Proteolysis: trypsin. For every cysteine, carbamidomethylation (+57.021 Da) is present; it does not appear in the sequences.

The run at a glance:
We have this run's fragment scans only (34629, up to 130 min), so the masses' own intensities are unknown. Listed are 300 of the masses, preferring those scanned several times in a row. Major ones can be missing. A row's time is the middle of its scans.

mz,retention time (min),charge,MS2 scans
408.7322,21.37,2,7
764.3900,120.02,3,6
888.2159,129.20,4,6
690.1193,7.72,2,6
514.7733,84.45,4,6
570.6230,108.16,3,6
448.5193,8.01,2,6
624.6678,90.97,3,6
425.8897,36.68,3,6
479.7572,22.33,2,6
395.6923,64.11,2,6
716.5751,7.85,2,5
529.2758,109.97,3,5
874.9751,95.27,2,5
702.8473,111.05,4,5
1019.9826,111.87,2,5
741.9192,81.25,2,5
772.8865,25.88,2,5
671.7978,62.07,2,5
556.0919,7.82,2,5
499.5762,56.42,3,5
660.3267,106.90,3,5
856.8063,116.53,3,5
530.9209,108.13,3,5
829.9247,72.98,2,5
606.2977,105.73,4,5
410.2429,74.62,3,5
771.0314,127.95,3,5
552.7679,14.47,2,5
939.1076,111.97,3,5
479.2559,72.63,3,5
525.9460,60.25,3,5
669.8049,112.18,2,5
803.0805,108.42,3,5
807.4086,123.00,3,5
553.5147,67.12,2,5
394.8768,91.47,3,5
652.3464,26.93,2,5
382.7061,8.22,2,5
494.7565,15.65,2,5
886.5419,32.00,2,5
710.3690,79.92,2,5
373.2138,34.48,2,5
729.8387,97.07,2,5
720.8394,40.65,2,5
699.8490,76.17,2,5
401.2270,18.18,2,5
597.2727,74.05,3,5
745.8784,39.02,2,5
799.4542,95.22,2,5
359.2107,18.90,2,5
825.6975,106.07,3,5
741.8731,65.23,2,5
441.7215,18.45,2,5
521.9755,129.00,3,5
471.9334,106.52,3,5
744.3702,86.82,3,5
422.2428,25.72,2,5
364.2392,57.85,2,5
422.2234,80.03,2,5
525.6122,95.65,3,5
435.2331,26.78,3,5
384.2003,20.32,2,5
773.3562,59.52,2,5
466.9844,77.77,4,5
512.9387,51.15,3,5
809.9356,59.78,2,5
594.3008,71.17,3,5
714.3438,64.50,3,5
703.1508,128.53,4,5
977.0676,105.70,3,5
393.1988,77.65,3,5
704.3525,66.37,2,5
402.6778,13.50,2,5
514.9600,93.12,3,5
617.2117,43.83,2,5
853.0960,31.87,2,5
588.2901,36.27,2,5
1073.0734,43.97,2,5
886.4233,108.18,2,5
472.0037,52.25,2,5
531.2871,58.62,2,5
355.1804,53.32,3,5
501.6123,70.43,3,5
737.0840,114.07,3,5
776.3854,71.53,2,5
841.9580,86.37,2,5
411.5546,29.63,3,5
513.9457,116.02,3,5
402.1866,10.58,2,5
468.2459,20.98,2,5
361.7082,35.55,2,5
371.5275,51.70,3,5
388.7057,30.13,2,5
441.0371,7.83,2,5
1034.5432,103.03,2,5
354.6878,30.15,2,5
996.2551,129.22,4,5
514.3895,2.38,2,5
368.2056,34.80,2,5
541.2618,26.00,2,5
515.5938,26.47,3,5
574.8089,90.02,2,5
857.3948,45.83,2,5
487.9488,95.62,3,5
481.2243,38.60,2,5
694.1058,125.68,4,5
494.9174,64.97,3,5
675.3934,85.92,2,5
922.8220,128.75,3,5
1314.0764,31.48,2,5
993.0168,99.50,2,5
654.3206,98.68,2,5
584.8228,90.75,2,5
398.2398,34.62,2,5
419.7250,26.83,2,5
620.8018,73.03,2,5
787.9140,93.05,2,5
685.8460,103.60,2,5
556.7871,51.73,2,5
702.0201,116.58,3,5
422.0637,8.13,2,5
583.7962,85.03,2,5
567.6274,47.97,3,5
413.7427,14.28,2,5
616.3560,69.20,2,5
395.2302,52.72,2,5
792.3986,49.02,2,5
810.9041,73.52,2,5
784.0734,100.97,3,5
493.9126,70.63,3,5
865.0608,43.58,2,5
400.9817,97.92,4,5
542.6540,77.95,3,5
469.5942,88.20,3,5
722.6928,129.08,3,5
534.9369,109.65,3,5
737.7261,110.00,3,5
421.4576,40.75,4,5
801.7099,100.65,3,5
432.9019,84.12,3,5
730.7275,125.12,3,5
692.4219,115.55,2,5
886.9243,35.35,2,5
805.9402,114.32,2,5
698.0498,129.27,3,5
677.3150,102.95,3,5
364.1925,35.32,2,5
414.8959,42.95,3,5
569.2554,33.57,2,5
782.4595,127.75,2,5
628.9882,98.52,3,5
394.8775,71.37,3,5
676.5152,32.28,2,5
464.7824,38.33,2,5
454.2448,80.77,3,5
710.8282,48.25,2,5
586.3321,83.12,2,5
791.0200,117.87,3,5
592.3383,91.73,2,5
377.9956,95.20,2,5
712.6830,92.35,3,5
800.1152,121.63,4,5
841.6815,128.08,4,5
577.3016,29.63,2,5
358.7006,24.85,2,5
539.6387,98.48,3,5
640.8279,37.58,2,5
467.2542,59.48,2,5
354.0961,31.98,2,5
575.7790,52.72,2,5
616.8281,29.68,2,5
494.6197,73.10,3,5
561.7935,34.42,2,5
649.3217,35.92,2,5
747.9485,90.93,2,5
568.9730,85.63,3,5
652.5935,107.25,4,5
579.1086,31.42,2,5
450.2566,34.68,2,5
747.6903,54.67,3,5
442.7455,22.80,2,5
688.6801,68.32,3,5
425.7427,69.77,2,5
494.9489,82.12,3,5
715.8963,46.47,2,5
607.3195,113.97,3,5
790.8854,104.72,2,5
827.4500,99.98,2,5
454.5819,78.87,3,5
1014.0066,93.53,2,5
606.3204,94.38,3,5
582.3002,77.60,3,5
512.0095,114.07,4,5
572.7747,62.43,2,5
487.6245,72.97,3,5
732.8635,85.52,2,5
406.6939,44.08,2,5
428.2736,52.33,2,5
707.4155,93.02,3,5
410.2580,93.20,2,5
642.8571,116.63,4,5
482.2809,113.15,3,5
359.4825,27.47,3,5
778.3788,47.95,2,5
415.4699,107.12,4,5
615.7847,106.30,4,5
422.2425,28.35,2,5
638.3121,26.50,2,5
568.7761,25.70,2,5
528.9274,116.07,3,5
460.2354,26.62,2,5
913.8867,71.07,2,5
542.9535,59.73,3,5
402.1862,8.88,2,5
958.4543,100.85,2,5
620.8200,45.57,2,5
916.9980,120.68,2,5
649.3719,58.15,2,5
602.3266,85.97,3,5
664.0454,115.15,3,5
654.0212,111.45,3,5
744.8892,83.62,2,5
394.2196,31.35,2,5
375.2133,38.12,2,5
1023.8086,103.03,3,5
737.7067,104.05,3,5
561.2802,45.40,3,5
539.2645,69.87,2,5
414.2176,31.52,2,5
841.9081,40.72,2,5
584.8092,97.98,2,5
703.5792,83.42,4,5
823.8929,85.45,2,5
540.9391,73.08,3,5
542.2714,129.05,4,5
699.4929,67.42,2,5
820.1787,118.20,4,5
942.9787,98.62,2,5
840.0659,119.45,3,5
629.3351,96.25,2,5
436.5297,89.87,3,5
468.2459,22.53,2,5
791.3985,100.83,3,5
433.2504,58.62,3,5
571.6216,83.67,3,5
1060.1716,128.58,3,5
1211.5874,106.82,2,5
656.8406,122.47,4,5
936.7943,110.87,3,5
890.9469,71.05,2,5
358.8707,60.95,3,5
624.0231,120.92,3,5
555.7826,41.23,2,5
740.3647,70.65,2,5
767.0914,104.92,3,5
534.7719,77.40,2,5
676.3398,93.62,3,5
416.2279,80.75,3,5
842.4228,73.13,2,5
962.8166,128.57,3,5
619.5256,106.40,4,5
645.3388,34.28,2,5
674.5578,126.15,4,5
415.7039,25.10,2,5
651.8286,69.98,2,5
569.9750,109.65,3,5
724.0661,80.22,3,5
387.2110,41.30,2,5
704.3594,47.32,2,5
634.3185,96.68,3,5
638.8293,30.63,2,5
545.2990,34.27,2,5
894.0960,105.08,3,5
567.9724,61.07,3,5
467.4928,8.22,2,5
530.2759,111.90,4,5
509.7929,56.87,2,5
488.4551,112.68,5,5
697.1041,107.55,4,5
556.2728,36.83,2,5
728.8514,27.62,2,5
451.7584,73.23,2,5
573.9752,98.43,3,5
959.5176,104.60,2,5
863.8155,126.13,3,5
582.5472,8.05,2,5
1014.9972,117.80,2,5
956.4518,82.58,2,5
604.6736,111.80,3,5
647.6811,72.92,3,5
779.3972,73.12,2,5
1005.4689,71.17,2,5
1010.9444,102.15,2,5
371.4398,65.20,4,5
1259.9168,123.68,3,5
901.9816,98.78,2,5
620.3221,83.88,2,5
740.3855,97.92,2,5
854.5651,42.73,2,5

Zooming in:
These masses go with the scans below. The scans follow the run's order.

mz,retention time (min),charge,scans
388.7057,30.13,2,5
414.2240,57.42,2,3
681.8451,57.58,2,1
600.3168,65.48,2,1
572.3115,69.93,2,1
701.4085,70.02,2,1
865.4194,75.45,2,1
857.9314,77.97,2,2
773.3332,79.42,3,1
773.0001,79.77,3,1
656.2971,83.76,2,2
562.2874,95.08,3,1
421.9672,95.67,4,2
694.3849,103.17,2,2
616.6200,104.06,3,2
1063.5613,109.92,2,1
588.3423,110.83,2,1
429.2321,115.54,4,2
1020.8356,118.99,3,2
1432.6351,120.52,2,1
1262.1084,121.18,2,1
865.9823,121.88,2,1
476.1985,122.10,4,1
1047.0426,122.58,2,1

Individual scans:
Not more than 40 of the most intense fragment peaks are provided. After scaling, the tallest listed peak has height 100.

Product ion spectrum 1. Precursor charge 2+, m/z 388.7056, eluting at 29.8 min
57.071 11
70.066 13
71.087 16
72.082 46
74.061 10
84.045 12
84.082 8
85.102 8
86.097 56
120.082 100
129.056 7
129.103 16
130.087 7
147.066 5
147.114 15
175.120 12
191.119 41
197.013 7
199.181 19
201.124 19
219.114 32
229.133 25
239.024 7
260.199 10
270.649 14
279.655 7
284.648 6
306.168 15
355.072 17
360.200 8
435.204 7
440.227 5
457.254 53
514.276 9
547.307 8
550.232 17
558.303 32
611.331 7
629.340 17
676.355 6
Likeliest peptide: FATPNAR (0.99)
Peak annotations: {"Imm-P": 70.066, "Imm-T": 74.061, "Imm-F": 120.082, "y1": 175.120, "a2": 191.119, "b2": 219.114, "y4^2+": 229.133, "y5-H2O^2+": 270.649, "y5^2+": 279.655, "y6-H2O^2+": 306.168, "y3": 360.200, "y4-NH3": 440.227, "y4": 457.254, "y5": 558.303, "y6-H2O": 611.331, "y6": 629.340}

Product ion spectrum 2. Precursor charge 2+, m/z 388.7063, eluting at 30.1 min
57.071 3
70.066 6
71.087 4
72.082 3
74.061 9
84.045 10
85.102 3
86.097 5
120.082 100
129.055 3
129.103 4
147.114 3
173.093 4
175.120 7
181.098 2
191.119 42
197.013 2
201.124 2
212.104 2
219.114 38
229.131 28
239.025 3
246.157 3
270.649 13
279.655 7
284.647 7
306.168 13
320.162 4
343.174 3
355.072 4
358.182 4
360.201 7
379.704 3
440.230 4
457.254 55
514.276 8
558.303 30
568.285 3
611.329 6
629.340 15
Same precursor as scan 1 and at about the same time. Shared peaks include scan 1's b2, y1, y3, y4, y4^2+, y5, y5^2+ and y6.
Likeliest peptide: FATPNAR (0.99)
Peak annotations: {"Imm-P": 70.066, "Imm-T": 74.061, "Imm-F": 120.082, "internal AT": 173.093, "y1": 175.120, "a2": 191.119, "internal PN": 212.104, "b2": 219.114, "y4^2+": 229.131, "y2": 246.157, "y5-H2O^2+": 270.649, "y5^2+": 279.655, "y6-H2O^2+": 306.168, "b3": 320.162, "y3-NH3": 343.174, "y3": 360.201, "prec-H2O^2+": 379.704, "y4-NH3": 440.230, "y4": 457.254, "y5": 558.303, "y6-H2O": 611.329, "y6": 629.340}

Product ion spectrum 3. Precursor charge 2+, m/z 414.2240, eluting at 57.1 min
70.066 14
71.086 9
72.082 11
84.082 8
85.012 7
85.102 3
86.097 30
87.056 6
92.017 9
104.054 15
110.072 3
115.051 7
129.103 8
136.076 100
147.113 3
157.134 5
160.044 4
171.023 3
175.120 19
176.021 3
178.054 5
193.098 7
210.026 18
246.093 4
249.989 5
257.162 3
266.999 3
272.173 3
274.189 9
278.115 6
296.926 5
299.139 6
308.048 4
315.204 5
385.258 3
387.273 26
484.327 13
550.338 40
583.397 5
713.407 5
Likeliest peptide: GGYYLVR (0.99)
Peak annotations: {"Imm-V": 72.082, "Imm-L/I": 86.097, "a2": 87.056, "b2": 115.051, "Imm-Y": 136.076, "y1": 175.120, "y2-NH3": 257.162, "y2": 274.189, "b3": 278.115, "y3": 387.273, "y4": 550.338, "y5": 713.407}

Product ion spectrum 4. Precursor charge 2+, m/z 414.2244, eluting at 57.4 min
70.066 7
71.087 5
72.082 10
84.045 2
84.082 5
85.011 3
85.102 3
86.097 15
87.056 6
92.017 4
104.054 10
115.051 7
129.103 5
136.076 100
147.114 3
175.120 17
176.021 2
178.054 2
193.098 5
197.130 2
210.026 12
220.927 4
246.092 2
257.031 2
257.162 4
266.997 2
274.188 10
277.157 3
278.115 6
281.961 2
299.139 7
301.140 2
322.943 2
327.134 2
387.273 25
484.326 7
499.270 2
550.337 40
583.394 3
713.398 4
The same precursor as scan 3 and at about the same time. Shared peaks include that scan's b2, b3, y1, y2, y3, y4 and y5.
Likeliest peptide: GGYYLVR (0.99)
Peak annotations: {"Imm-V": 72.082, "Imm-L/I": 86.097, "a2": 87.056, "b2": 115.051, "Imm-Y": 136.076, "y1": 175.120, "y2-NH3": 257.162, "y2": 274.188, "internal YL": 277.157, "b3": 278.115, "internal YY-CO": 299.139, "internal YY": 327.134, "y3": 387.273, "y4": 550.337, "y5": 713.398}

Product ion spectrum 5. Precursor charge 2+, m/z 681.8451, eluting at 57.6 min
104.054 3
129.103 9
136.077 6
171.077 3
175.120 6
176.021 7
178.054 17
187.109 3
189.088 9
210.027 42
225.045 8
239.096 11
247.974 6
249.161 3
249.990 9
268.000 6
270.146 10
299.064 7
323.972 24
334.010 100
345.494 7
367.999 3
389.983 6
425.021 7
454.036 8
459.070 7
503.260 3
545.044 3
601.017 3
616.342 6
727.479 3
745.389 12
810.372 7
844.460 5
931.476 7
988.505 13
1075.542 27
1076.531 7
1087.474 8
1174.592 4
Likeliest peptide: STVSGSVELAEQR (0.99)
Peak annotations: {"b2-H2O": 171.077, "y1": 175.120, "b2": 189.088, "b3-H2O": 270.146, "y4": 503.260, "y5": 616.342, "y6": 745.389, "y7": 844.460, "b10": 931.476, "y9": 988.505, "y10": 1075.542, "y11": 1174.592}

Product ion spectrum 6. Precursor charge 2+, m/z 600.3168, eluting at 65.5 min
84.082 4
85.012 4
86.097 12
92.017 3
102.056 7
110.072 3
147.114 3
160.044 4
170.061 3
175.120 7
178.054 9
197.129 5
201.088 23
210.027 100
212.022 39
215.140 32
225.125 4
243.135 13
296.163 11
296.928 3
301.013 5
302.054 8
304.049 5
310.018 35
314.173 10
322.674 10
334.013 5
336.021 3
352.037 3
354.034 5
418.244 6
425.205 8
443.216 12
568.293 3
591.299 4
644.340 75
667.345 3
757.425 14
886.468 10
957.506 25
Likeliest peptide: EIAEIPEATAR (0.99)
Peak annotations: {"Imm-L/I": 86.097, "a1": 102.056, "y1": 175.120, "internal AE": 201.088, "a2": 215.140, "b2-H2O": 225.125, "b2": 243.135, "b3-H2O": 296.163, "b3": 314.173, "y6^2+": 322.674, "y4": 418.244, "b4-H2O": 425.205, "b4": 443.216, "y6": 644.340, "y7": 757.425, "y8": 886.468, "y9": 957.506}

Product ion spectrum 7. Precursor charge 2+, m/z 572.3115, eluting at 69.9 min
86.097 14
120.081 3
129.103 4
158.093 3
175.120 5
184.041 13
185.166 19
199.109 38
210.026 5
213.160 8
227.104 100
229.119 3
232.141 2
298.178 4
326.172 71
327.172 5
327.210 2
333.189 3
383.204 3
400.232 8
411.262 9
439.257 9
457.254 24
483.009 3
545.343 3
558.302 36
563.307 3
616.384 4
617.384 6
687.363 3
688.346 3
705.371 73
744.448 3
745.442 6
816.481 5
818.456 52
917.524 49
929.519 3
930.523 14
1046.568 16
Likeliest peptide: PEVIFTGPAGR (0.99)
Peak annotations: {"Imm-L/I": 86.097, "Imm-F": 120.081, "y1-NH3": 158.093, "y1": 175.120, "a2": 199.109, "b2": 227.104, "internal EV": 229.119, "y2": 232.141, "a3": 298.178, "b3": 326.172, "y4-NH3": 383.204, "y4": 400.232, "a4": 411.262, "b4": 439.257, "y5": 457.254, "y6": 558.302, "prec-H2O^2+": 563.307, "y7-NH3": 688.346, "y7": 705.371, "y8": 818.456, "y9": 917.524, "y10": 1046.568}
Probably mixed in: VINAQALVTGR, 2+, precursor 571.34. Ions: b2 213.160, y3 333.189, y5 545.343, y6 616.384, y9 929.519

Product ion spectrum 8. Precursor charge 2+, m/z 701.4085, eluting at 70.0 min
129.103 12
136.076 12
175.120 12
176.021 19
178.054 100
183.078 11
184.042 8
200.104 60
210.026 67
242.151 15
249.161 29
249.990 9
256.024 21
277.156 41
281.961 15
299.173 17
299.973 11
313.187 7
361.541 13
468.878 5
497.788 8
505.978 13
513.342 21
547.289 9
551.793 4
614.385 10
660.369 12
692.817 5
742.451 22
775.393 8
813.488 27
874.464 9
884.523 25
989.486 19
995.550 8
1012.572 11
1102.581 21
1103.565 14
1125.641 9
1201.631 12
Likeliest peptide: IYIQAAGATPVVAK (0.99)
Peak annotations: {"y1-H2O": 129.103, "Imm-Y": 136.076, "a2": 249.161, "b2": 277.156, "internal IQA": 313.187, "y11-H2O^2+": 497.788, "y5": 513.342, "y6": 614.385, "b6": 660.369, "y8": 742.451, "y9": 813.488, "y10": 884.523, "y11-NH3": 995.550, "y11": 1012.572, "y12": 1125.641}
Probably mixed in: AQVLDVDIDKER, 2+, precursor 700.87. Ions: y1 175.120, b2 200.104, b3 299.173, y4 547.289, y6 775.393, y7 874.464, y9 1102.581

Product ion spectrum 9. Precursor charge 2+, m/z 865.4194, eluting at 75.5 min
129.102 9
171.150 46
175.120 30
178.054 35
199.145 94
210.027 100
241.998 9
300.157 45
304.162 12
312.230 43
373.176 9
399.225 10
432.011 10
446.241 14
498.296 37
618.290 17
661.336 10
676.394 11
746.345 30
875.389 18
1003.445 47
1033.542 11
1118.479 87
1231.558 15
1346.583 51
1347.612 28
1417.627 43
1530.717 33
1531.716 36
Likeliest peptide: VVIADIDQEQGDAAER selected as M+1 (0.90)
Peak annotations: {"a2": 171.150, "y1": 175.120, "b2": 199.145, "internal IAD": 300.157, "y2": 304.162, "b3": 312.230, "internal VIAD": 399.225, "y4": 446.241, "b5": 498.296, "y6": 618.290, "y7": 746.345, "y8": 875.389, "y9": 1003.445, "y10": 1118.479, "y11": 1231.558, "y12": 1346.583, "y13": 1417.627, "y14": 1530.717, "y14 M+1": 1531.716}

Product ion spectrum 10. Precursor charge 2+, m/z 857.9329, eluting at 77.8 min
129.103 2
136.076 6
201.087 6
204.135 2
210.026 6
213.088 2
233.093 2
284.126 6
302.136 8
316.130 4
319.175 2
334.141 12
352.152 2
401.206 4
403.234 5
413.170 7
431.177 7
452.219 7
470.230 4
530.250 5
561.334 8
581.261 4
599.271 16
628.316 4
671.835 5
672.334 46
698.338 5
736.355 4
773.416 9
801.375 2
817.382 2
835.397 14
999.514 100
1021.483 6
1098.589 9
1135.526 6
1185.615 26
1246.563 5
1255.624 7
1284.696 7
Likeliest peptide: ETAEVSVPEPDSTVVR (0.90)
Peak annotations: {"internal AE": 201.087, "b2-H2O": 213.088, "b3-H2O": 284.126, "b3": 302.136, "internal TAEV": 401.206, "b4-H2O": 413.170, "b4": 431.177, "b5": 530.250, "y5": 561.334, "b6-H2O": 599.271, "b7-H2O": 698.338, "y7": 773.416, "y9": 999.514, "b10-H2O": 1021.483, "y10": 1098.589, "y11": 1185.615, "y12": 1284.696}
Probably mixed in: YSTVQNWYPGDAQGK, 2+, precursor 857.40. Ions: y2 204.135, b3 352.152, y4 403.234, y7 672.334, y8 835.397, y10 1135.526

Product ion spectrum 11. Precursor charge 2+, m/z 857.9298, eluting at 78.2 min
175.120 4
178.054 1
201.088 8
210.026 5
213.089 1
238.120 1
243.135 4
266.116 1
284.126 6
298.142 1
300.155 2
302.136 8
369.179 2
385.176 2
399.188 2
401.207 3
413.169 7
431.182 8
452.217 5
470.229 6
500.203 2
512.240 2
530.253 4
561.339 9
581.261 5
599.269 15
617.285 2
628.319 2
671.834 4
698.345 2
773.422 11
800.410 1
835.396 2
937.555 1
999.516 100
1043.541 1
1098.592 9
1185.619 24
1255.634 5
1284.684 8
Same precursor as scan 10 and at about the same time. The peaks in common include that scan's b4, b5, y5, y7, y9, y10, y11 and y12.
Likeliest peptide: ETAEVSVPEPDSTVVR (0.99)
Peak annotations: {"y1": 175.120, "internal AE": 201.088, "b2-H2O": 213.089, "b3-H2O": 284.126, "internal AEV": 300.155, "b3": 302.136, "internal TAEV": 401.207, "b4-H2O": 413.169, "b4": 431.182, "b5-H2O": 512.240, "b5": 530.253, "y5": 561.339, "b6-H2O": 599.269, "b6": 617.285, "b7-H2O": 698.345, "y7": 773.422, "y9": 999.516, "y10": 1098.592, "y11": 1185.619, "y12": 1284.684}

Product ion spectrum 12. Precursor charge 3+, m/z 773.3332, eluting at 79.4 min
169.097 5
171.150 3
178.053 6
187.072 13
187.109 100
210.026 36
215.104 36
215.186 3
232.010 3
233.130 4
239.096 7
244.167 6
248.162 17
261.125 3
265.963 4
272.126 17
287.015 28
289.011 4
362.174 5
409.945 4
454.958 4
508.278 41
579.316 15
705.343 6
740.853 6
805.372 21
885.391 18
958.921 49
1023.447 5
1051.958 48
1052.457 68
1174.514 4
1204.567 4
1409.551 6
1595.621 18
Likeliest peptide: DVGEFCEANRGDEQMAPYTK selected as M+1 (0.90)
Peak annotations: {"internal AP": 169.097, "internal GE": 187.072, "a2": 187.109, "b2": 215.104, "internal PY-CO": 233.130, "y2": 248.162, "internal PY": 261.125, "b3": 272.126, "internal PYT": 362.174, "y4": 508.278, "y5": 579.316, "y13^2+": 740.853, "y14^2+": 805.372, "y15^2+": 885.391, "y16^2+": 958.921, "y17^2+": 1023.447, "y18^2+": 1051.958, "y18^2+ M+1": 1052.457}

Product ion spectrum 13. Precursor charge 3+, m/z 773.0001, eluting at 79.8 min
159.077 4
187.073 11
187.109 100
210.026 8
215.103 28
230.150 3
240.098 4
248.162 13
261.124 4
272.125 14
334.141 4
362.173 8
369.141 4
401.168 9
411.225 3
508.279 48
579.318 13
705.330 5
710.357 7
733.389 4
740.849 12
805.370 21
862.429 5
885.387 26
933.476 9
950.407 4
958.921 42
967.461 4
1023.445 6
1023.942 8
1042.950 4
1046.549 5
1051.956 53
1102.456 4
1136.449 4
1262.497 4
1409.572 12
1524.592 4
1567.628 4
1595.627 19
Likeliest peptide: DVGEFCEANRGDEQMAPYTK (0.99)
Peak annotations: {"internal GE-CO": 159.077, "internal GE": 187.073, "a2": 187.109, "b2": 215.103, "y2-H2O": 230.150, "y2": 248.162, "internal PY": 261.124, "b3": 272.125, "internal GEF": 334.141, "internal PYT": 362.173, "b4": 401.168, "y3": 411.225, "y4": 508.279, "y5": 579.318, "y12^2+": 705.330, "y6": 710.357, "y13^2+": 740.849, "y14^2+": 805.370, "y15^2+": 885.387, "y16-NH3^2+": 950.407, "y16^2+": 958.921, "y8": 967.461, "y17^2+": 1023.445, "y17^2+ M+1": 1023.942, "y18-H2O^2+": 1042.950, "y18^2+": 1051.956}

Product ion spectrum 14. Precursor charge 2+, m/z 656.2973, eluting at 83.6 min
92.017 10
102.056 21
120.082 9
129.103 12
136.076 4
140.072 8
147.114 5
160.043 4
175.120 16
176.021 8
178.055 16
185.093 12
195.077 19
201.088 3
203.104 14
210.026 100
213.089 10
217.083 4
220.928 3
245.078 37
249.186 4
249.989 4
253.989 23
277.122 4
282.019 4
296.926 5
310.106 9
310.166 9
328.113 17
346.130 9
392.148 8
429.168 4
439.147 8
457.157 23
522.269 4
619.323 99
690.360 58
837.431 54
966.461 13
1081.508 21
Likeliest peptide: ETDEFAPAFER (0.99)
Peak annotations: {"a1": 102.056, "Imm-F": 120.082, "y1": 175.120, "a2": 203.104, "b2-H2O": 213.089, "internal TD": 217.083, "internal DE": 245.078, "internal EF": 277.122, "y5^2+": 310.166, "b3-H2O": 328.113, "b3": 346.130, "internal DEF": 392.148, "b4-H2O": 457.157, "y4": 522.269, "y5": 619.323, "y6": 690.360, "y7": 837.431, "y9": 1081.508}

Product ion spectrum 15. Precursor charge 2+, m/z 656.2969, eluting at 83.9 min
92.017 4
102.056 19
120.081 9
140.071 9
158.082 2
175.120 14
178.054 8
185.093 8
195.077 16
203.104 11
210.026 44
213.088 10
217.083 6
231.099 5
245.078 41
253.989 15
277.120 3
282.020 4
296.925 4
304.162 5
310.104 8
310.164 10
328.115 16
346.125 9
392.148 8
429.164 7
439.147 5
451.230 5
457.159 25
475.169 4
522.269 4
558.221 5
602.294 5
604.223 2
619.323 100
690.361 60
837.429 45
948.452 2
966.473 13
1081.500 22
Same precursor as scan 14 and at about the same time. Shared peaks include scan 14's b3, y1, y4, y5, y5^2+, y6, y7 and y9.
Likeliest peptide: ETDEFAPAFER (0.99)
Peak annotations: {"a1": 102.056, "Imm-F": 120.081, "y1": 175.120, "a2": 203.104, "b2-H2O": 213.088, "internal TD": 217.083, "b2": 231.099, "internal DE": 245.078, "internal EF": 277.120, "y2": 304.162, "y5^2+": 310.164, "b3-H2O": 328.115, "b3": 346.125, "internal DEF": 392.148, "y3": 451.230, "b4-H2O": 457.159, "b4": 475.169, "y4": 522.269, "y5-NH3": 602.294, "b5-H2O": 604.223, "y5": 619.323, "y6": 690.361, "y7": 837.429, "y8-H2O": 948.452, "y8": 966.473, "y9": 1081.500}

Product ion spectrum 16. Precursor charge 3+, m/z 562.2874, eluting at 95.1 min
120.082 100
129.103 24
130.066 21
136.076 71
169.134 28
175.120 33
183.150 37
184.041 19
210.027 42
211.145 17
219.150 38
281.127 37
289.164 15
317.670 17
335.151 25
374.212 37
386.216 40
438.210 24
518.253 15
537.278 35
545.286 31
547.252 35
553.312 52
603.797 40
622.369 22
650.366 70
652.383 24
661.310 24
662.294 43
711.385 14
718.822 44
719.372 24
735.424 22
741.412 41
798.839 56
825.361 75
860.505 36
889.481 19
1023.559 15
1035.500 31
Likeliest peptide: KGDHVIPLYTPECR (0.99)
Peak annotations: {"Imm-Y": 136.076, "y1": 175.120, "y4^2+": 281.127, "y2": 335.151, "b7^2+": 374.212, "b4": 438.210, "y8^2+": 518.253, "b5": 537.278, "a6": 622.369, "b6": 650.366, "y5": 662.294, "y6": 825.361, "b8": 860.505, "b9": 1023.559, "y8": 1035.500}

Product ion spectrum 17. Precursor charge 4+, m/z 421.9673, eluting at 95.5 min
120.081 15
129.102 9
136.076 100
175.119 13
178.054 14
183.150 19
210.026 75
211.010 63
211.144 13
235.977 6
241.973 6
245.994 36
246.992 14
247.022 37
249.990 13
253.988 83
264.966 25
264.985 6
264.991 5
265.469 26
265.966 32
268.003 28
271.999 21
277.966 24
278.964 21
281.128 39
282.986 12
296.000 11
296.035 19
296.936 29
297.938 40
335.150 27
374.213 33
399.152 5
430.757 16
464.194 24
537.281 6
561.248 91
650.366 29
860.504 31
Same neutral mass as scan 16, at another charge and at about the same time. The peaks in common include that scan's b5, b6, b7^2+, b8, y1, y2 and y4^2+.
Likeliest peptide: KGDHVIPLYTPECR (0.99)
Peak annotations: {"Imm-Y": 136.076, "y1": 175.119, "y4^2+": 281.128, "y2": 335.150, "b7^2+": 374.213, "b8^2+": 430.757, "y3": 464.194, "b5": 537.281, "y4": 561.248, "b6": 650.366, "b8": 860.504}

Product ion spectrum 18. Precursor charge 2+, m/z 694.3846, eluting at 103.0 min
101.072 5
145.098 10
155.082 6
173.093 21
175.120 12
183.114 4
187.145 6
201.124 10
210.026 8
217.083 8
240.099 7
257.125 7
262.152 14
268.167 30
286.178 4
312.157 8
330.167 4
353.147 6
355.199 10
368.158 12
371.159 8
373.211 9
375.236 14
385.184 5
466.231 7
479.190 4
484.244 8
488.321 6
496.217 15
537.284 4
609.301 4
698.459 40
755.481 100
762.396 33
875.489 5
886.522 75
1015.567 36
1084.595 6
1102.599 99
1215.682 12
Likeliest peptide: ATISEMGPLLLSR (0.99)
Peak annotations: {"a2": 145.098, "b2-H2O": 155.082, "b2": 173.093, "y1": 175.120, "internal IS-H2O": 183.114, "internal IS": 201.124, "internal SE": 217.083, "y2": 262.152, "b3-H2O": 268.167, "b3": 286.178, "internal ISE-H2O": 312.157, "internal ISE": 330.167, "b4-H2O": 355.199, "b4": 373.211, "y3": 375.236, "b5-H2O": 484.244, "y4": 488.321, "y6": 698.459, "y7": 755.481, "y8": 886.522, "y9": 1015.567, "y10-H2O": 1084.595, "y10": 1102.599, "y11": 1215.682}

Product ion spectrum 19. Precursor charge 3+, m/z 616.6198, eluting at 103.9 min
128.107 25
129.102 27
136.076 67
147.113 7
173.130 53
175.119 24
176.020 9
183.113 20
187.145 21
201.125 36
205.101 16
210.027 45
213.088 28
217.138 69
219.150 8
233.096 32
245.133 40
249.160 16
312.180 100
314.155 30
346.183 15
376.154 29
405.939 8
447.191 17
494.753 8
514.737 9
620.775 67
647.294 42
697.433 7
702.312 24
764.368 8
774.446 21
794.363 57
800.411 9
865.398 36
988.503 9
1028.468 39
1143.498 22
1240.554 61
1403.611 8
Likeliest peptide: VTMIYPDYAFGYDHR (0.99)
Peak annotations: {"Imm-Y": 136.076, "a2": 173.130, "y1": 175.119, "b2-H2O": 183.113, "b2": 201.125, "y3-H2O^2+": 205.101, "internal PD": 213.088, "internal MI-CO": 217.138, "internal TM": 233.096, "internal MI": 245.133, "y2": 312.180, "b3-H2O": 314.155, "internal TMI": 346.183, "internal YPD": 376.154, "internal PDYA": 447.191, "y8^2+": 514.737, "y10^2+": 620.775, "y5": 647.294, "y11^2+": 702.312, "y6": 794.363, "y7": 865.398, "y8": 1028.468, "y9": 1143.498, "y10": 1240.554, "y11": 1403.611}

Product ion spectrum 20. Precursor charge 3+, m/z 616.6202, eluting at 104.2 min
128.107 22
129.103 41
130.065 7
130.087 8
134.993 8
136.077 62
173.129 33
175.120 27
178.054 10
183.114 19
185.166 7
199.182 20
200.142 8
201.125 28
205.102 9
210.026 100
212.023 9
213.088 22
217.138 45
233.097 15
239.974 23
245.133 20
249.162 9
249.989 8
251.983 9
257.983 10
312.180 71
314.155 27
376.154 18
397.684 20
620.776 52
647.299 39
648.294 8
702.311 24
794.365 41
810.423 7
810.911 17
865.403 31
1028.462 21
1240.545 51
The same precursor as scan 19 and at about the same time. Recurring here: scan 19's y2, y5, y6, y7, y8, y10, y10^2+ and y11^2+.
Likeliest peptide: VTMIYPDYAFGYDHR (0.99)
Peak annotations: {"Imm-Y": 136.077, "a2": 173.129, "y1": 175.120, "b2-H2O": 183.114, "b2": 201.125, "y3-H2O^2+": 205.102, "internal PD": 213.088, "internal MI-CO": 217.138, "internal TM": 233.097, "internal MI": 245.133, "y2": 312.180, "b3-H2O": 314.155, "internal YPD": 376.154, "y6^2+": 397.684, "y10^2+": 620.776, "y5": 647.299, "y11^2+": 702.311, "y6": 794.365, "y7": 865.403, "y8": 1028.462, "y10": 1240.545}

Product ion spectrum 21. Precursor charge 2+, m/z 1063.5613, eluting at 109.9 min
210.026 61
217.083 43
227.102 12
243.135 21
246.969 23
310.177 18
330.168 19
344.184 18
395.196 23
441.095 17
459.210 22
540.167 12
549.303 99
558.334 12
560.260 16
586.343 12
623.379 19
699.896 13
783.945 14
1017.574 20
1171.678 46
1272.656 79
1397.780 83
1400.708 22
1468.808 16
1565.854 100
Likeliest peptide: SELETPAPEPVIEAIPAAYK selected as M+1 (0.90)
Peak annotations: {"b2": 217.083, "internal PE": 227.102, "internal EL": 243.135, "y2": 310.177, "b3": 330.168, "internal LET": 344.184, "internal PAPE": 395.196, "b4": 459.210, "y5": 549.303, "b5": 560.260, "y11^2+": 586.343, "internal PVIEAI": 623.379, "y11": 1171.678, "y13": 1397.780, "y14": 1468.808, "y15": 1565.854}

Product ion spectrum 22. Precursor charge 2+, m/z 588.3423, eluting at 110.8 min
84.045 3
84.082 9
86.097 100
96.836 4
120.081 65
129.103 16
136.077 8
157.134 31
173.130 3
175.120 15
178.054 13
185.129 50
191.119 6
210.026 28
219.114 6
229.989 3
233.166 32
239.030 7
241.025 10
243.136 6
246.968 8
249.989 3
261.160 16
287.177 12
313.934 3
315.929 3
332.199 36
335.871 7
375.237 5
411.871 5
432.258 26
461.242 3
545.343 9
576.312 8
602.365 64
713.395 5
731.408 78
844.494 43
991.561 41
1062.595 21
Likeliest peptide: IAFLEGIGSLR (0.99)
Peak annotations: {"Imm-E-H2O": 84.045, "Imm-L/I": 86.097, "Imm-F": 120.081, "a2": 157.134, "y1": 175.120, "b2": 185.129, "internal AF-CO": 191.119, "internal AF": 219.114, "internal FL-CO": 233.166, "internal LE": 243.136, "internal FL": 261.160, "b3": 332.199, "y3": 375.237, "y4": 432.258, "internal AFLE": 461.242, "y5": 545.343, "y6": 602.365, "y7-H2O": 713.395, "y7": 731.408, "y8": 844.494, "y9": 991.561, "y10": 1062.595}

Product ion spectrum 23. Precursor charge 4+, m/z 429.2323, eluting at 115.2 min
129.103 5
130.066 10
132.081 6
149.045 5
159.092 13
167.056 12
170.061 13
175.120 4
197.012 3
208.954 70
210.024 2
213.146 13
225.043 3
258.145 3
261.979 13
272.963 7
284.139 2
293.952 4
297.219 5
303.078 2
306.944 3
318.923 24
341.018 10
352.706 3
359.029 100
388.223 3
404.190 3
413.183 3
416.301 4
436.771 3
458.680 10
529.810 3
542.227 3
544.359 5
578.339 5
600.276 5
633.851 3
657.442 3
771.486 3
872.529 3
Likeliest peptide: WDKEPWTNLQLRK (0.90)
Peak annotations: {"y1-H2O": 129.103, "Imm-W": 159.092, "b3-NH3": 413.183, "y3": 416.301, "y7^2+": 436.771, "y8^2+": 529.810, "b4-NH3": 542.227, "y4": 544.359, "y9^2+": 578.339, "y10-H2O^2+": 633.851, "y5": 657.442, "y6": 771.486, "y7": 872.529}

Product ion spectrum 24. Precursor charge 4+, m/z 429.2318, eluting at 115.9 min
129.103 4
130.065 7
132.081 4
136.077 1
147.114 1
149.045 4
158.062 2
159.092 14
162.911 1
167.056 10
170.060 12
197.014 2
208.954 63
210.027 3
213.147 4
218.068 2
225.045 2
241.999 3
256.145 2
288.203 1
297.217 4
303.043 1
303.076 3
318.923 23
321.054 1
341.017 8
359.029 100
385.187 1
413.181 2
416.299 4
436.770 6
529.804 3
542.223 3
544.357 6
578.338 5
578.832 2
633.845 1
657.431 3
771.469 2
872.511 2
Same precursor as scan 23. Shared peaks include scan 23's y3, y4, y5, y6, y7^2+, y8^2+ and y9^2+.
Likeliest peptide: WDKEPWTNLQLRK (0.99)
Peak annotations: {"y1-H2O": 129.103, "y1": 147.114, "Imm-W": 159.092, "b3-NH3": 413.181, "y3": 416.299, "y7^2+": 436.770, "y8^2+": 529.804, "b4-NH3": 542.223, "y4": 544.357, "y9^2+": 578.338, "y10-H2O^2+": 633.845, "y5": 657.431, "y6": 771.469}

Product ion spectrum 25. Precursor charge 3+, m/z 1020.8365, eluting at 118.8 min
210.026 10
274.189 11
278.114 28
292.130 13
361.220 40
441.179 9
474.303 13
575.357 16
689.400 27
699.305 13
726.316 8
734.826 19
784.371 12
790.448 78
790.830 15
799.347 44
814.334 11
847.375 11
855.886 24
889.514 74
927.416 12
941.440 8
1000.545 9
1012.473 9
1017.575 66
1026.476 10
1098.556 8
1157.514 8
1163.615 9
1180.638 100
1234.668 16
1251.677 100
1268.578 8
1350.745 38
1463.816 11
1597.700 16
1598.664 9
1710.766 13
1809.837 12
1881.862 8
Likeliest peptide: YNYTNKPDGSQEAELVAYQVTNTLSVR (0.99)
Peak annotations: {"y2": 274.189, "b2": 278.114, "internal YQ": 292.130, "y3": 361.220, "b3": 441.179, "y4": 474.303, "y5": 575.357, "y6": 689.400, "b12^2+": 699.305, "b13-NH3^2+": 726.316, "b13^2+": 734.826, "b6": 784.371, "y7": 790.448, "b14-NH3^2+": 790.830, "b14^2+": 799.347, "b15-NH3^2+": 847.375, "b15^2+": 855.886, "y8": 889.514, "y9-NH3": 1000.545, "y9": 1017.575, "y10-NH3": 1163.615, "y10": 1180.638, "y11": 1251.677, "y12": 1350.745, "y13": 1463.816, "b14": 1597.700, "b15": 1710.766, "b16": 1809.837}

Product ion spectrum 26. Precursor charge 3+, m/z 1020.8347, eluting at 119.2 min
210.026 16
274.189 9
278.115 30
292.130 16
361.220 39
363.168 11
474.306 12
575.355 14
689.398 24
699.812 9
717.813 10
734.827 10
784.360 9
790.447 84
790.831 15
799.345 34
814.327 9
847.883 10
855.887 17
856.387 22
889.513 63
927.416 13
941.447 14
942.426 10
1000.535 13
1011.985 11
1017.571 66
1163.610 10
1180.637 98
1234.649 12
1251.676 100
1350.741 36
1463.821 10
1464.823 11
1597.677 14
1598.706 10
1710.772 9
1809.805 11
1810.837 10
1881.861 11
The same precursor as scan 25 and at about the same time. Recurring here: that scan's y6, y7, y8, y9, y10, y11, y12 and y13.
Likeliest peptide: YNYTNKPDGSQEAELVAYQVTNTLSVR (0.99)
Peak annotations: {"y2": 274.189, "b2": 278.115, "internal YQ": 292.130, "y3": 361.220, "internal AYQ": 363.168, "y4": 474.306, "y5": 575.355, "y6": 689.398, "b13^2+": 734.827, "b6": 784.360, "y7": 790.447, "b14-NH3^2+": 790.831, "b14^2+": 799.345, "b15^2+": 855.887, "b15^2+ M+1": 856.387, "y8": 889.513, "y9-NH3": 1000.535, "y9": 1017.571, "y10-NH3": 1163.610, "y10": 1180.637, "y11-NH3": 1234.649, "y11": 1251.676, "y12": 1350.741, "y13": 1463.821, "y13 M+1": 1464.823, "b14": 1597.677, "b15": 1710.772}

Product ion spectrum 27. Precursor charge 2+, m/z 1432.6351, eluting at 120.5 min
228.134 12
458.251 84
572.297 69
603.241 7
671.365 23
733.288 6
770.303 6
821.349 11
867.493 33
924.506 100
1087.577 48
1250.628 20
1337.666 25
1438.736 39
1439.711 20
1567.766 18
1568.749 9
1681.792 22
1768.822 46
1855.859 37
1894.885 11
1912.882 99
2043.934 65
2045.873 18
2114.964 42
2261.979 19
Likeliest peptide: LNMDEFAMGSSNETSYYGPVVNPWR (0.99)
Peak annotations: {"b2": 228.134, "y3": 458.251, "y4": 572.297, "b5": 603.241, "y5": 671.365, "b6-NH3": 733.288, "b7": 821.349, "y7": 867.493, "y8": 924.506, "y9": 1087.577, "y10": 1250.628, "y11": 1337.666, "y12": 1438.736, "y13": 1567.766, "y14": 1681.792, "y15": 1768.822, "y16": 1855.859, "y17-H2O": 1894.885, "y17": 1912.882, "y18": 2043.934, "y19": 2114.964}

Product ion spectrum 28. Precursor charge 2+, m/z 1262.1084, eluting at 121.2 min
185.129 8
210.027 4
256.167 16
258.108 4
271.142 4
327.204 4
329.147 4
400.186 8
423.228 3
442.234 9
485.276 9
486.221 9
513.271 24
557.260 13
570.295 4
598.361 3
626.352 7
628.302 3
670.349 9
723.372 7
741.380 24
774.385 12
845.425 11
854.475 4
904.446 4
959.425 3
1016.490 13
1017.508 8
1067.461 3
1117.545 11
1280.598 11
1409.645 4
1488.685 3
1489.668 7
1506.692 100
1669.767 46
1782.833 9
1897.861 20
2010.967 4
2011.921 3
Likeliest peptide: AIAAGEIDIYPEYTGNAGFFFEK (0.99)
Peak annotations: {"b2": 185.129, "b3": 256.167, "internal AGE": 258.108, "b4": 327.204, "internal AAGE": 329.147, "y3": 423.228, "a6": 485.276, "b6": 513.271, "y4": 570.295, "a7": 598.361, "b7": 626.352, "b8-H2O": 723.372, "b8": 741.380, "y6": 774.385, "y7": 845.425, "b9": 854.475, "y9": 1016.490, "y10": 1117.545, "y11": 1280.598, "y12": 1409.645, "y13-H2O": 1488.685, "y13-NH3": 1489.668, "y13": 1506.692, "y14": 1669.767, "y15": 1782.833, "y16": 1897.861, "y17": 2010.967}

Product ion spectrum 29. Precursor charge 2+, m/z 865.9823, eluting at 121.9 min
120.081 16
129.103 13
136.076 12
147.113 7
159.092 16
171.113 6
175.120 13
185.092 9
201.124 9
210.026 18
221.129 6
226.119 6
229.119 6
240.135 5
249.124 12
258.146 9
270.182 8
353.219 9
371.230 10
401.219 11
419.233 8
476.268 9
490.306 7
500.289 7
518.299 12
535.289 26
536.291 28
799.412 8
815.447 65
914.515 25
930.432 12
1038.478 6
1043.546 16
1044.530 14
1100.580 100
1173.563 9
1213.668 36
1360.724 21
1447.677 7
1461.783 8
Likeliest peptide: LGVTFLGEVPLEMGIR (0.99)
Peak annotations: {"Imm-F": 120.081, "b2": 171.113, "y1": 175.120, "internal VT": 201.124, "internal TF-CO": 221.129, "internal EV": 229.119, "internal GVT-H2O": 240.135, "internal TF": 249.124, "internal GVT": 258.146, "b3": 270.182, "b4-H2O": 353.219, "b4": 371.230, "internal TFLG": 419.233, "y4": 476.268, "a5": 490.306, "b5-H2O": 500.289, "b5": 518.299, "y7": 815.447, "y8": 914.515, "y10": 1100.580, "y11": 1213.668, "y12": 1360.724, "y13": 1461.783}

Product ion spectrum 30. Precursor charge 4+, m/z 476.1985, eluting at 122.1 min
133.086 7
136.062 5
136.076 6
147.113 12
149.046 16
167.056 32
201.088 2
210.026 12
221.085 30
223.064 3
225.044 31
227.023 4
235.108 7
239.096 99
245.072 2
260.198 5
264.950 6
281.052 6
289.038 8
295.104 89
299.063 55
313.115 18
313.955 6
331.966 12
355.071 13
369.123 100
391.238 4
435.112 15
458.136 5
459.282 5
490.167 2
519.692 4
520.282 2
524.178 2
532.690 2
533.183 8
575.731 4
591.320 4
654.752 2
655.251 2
Likeliest peptide: none found

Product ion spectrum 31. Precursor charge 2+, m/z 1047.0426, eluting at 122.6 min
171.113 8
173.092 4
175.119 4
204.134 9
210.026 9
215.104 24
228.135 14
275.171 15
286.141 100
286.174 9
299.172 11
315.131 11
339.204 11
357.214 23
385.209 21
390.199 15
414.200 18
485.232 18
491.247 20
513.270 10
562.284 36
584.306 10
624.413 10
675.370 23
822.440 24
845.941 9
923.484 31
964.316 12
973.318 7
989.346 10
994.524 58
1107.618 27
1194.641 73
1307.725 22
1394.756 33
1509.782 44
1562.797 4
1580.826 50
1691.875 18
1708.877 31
Likeliest peptide: VDAVQADSLSLATFLATDAGK (0.99)
Peak annotations: {"internal AV": 171.113, "internal AT": 173.092, "y2": 204.134, "b2": 215.104, "internal VQ": 228.135, "y3": 275.171, "b3": 286.141, "internal AVQ": 299.172, "internal QAD": 315.131, "a4": 357.214, "b4": 385.209, "y4": 390.199, "internal DAVQ": 414.200, "y5": 491.247, "b5": 513.270, "y6": 562.284, "b6": 584.306, "y7": 675.370, "y8": 822.440, "y17-H2O^2+": 845.941, "y9": 923.484, "y10": 994.524, "y11": 1107.618, "y12": 1194.641, "y13": 1307.725, "y14": 1394.756, "y15": 1509.782, "y16-H2O": 1562.797, "y16": 1580.826, "y17": 1708.877}

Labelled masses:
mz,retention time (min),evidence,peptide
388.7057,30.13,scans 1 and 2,FATPNAR
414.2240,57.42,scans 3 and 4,GGYYLVR
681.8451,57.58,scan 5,STVSGSVELAEQR
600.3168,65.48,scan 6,EIAEIPEATAR
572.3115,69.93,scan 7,PEVIFTGPAGR
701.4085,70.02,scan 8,IYIQAAGATPVVAK
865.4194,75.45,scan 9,VVIADIDQEQGDAAER selected as M+1
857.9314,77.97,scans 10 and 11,ETAEVSVPEPDSTVVR
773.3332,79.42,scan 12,DVGEFCEANRGDEQMAPYTK selected as M+1
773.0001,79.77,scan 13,DVGEFCEANRGDEQMAPYTK
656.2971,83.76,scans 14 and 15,ETDEFAPAFER
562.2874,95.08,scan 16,KGDHVIPLYTPECR
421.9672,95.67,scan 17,KGDHVIPLYTPECR
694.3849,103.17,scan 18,ATISEMGPLLLSR
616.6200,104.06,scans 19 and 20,VTMIYPDYAFGYDHR
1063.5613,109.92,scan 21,SELETPAPEPVIEAIPAAYK selected as M+1
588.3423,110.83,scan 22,IAFLEGIGSLR
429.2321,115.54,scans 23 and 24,WDKEPWTNLQLRK
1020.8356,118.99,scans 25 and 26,YNYTNKPDGSQEAELVAYQVTNTLSVR
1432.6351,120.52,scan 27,LNMDEFAMGSSNETSYYGPVVNPWR
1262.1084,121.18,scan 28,AIAAGEIDIYPEYTGNAGFFFEK
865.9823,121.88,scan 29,LGVTFLGEVPLEMGIR
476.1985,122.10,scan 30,not assigned
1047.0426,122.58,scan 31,VDAVQADSLSLATFLATDAGK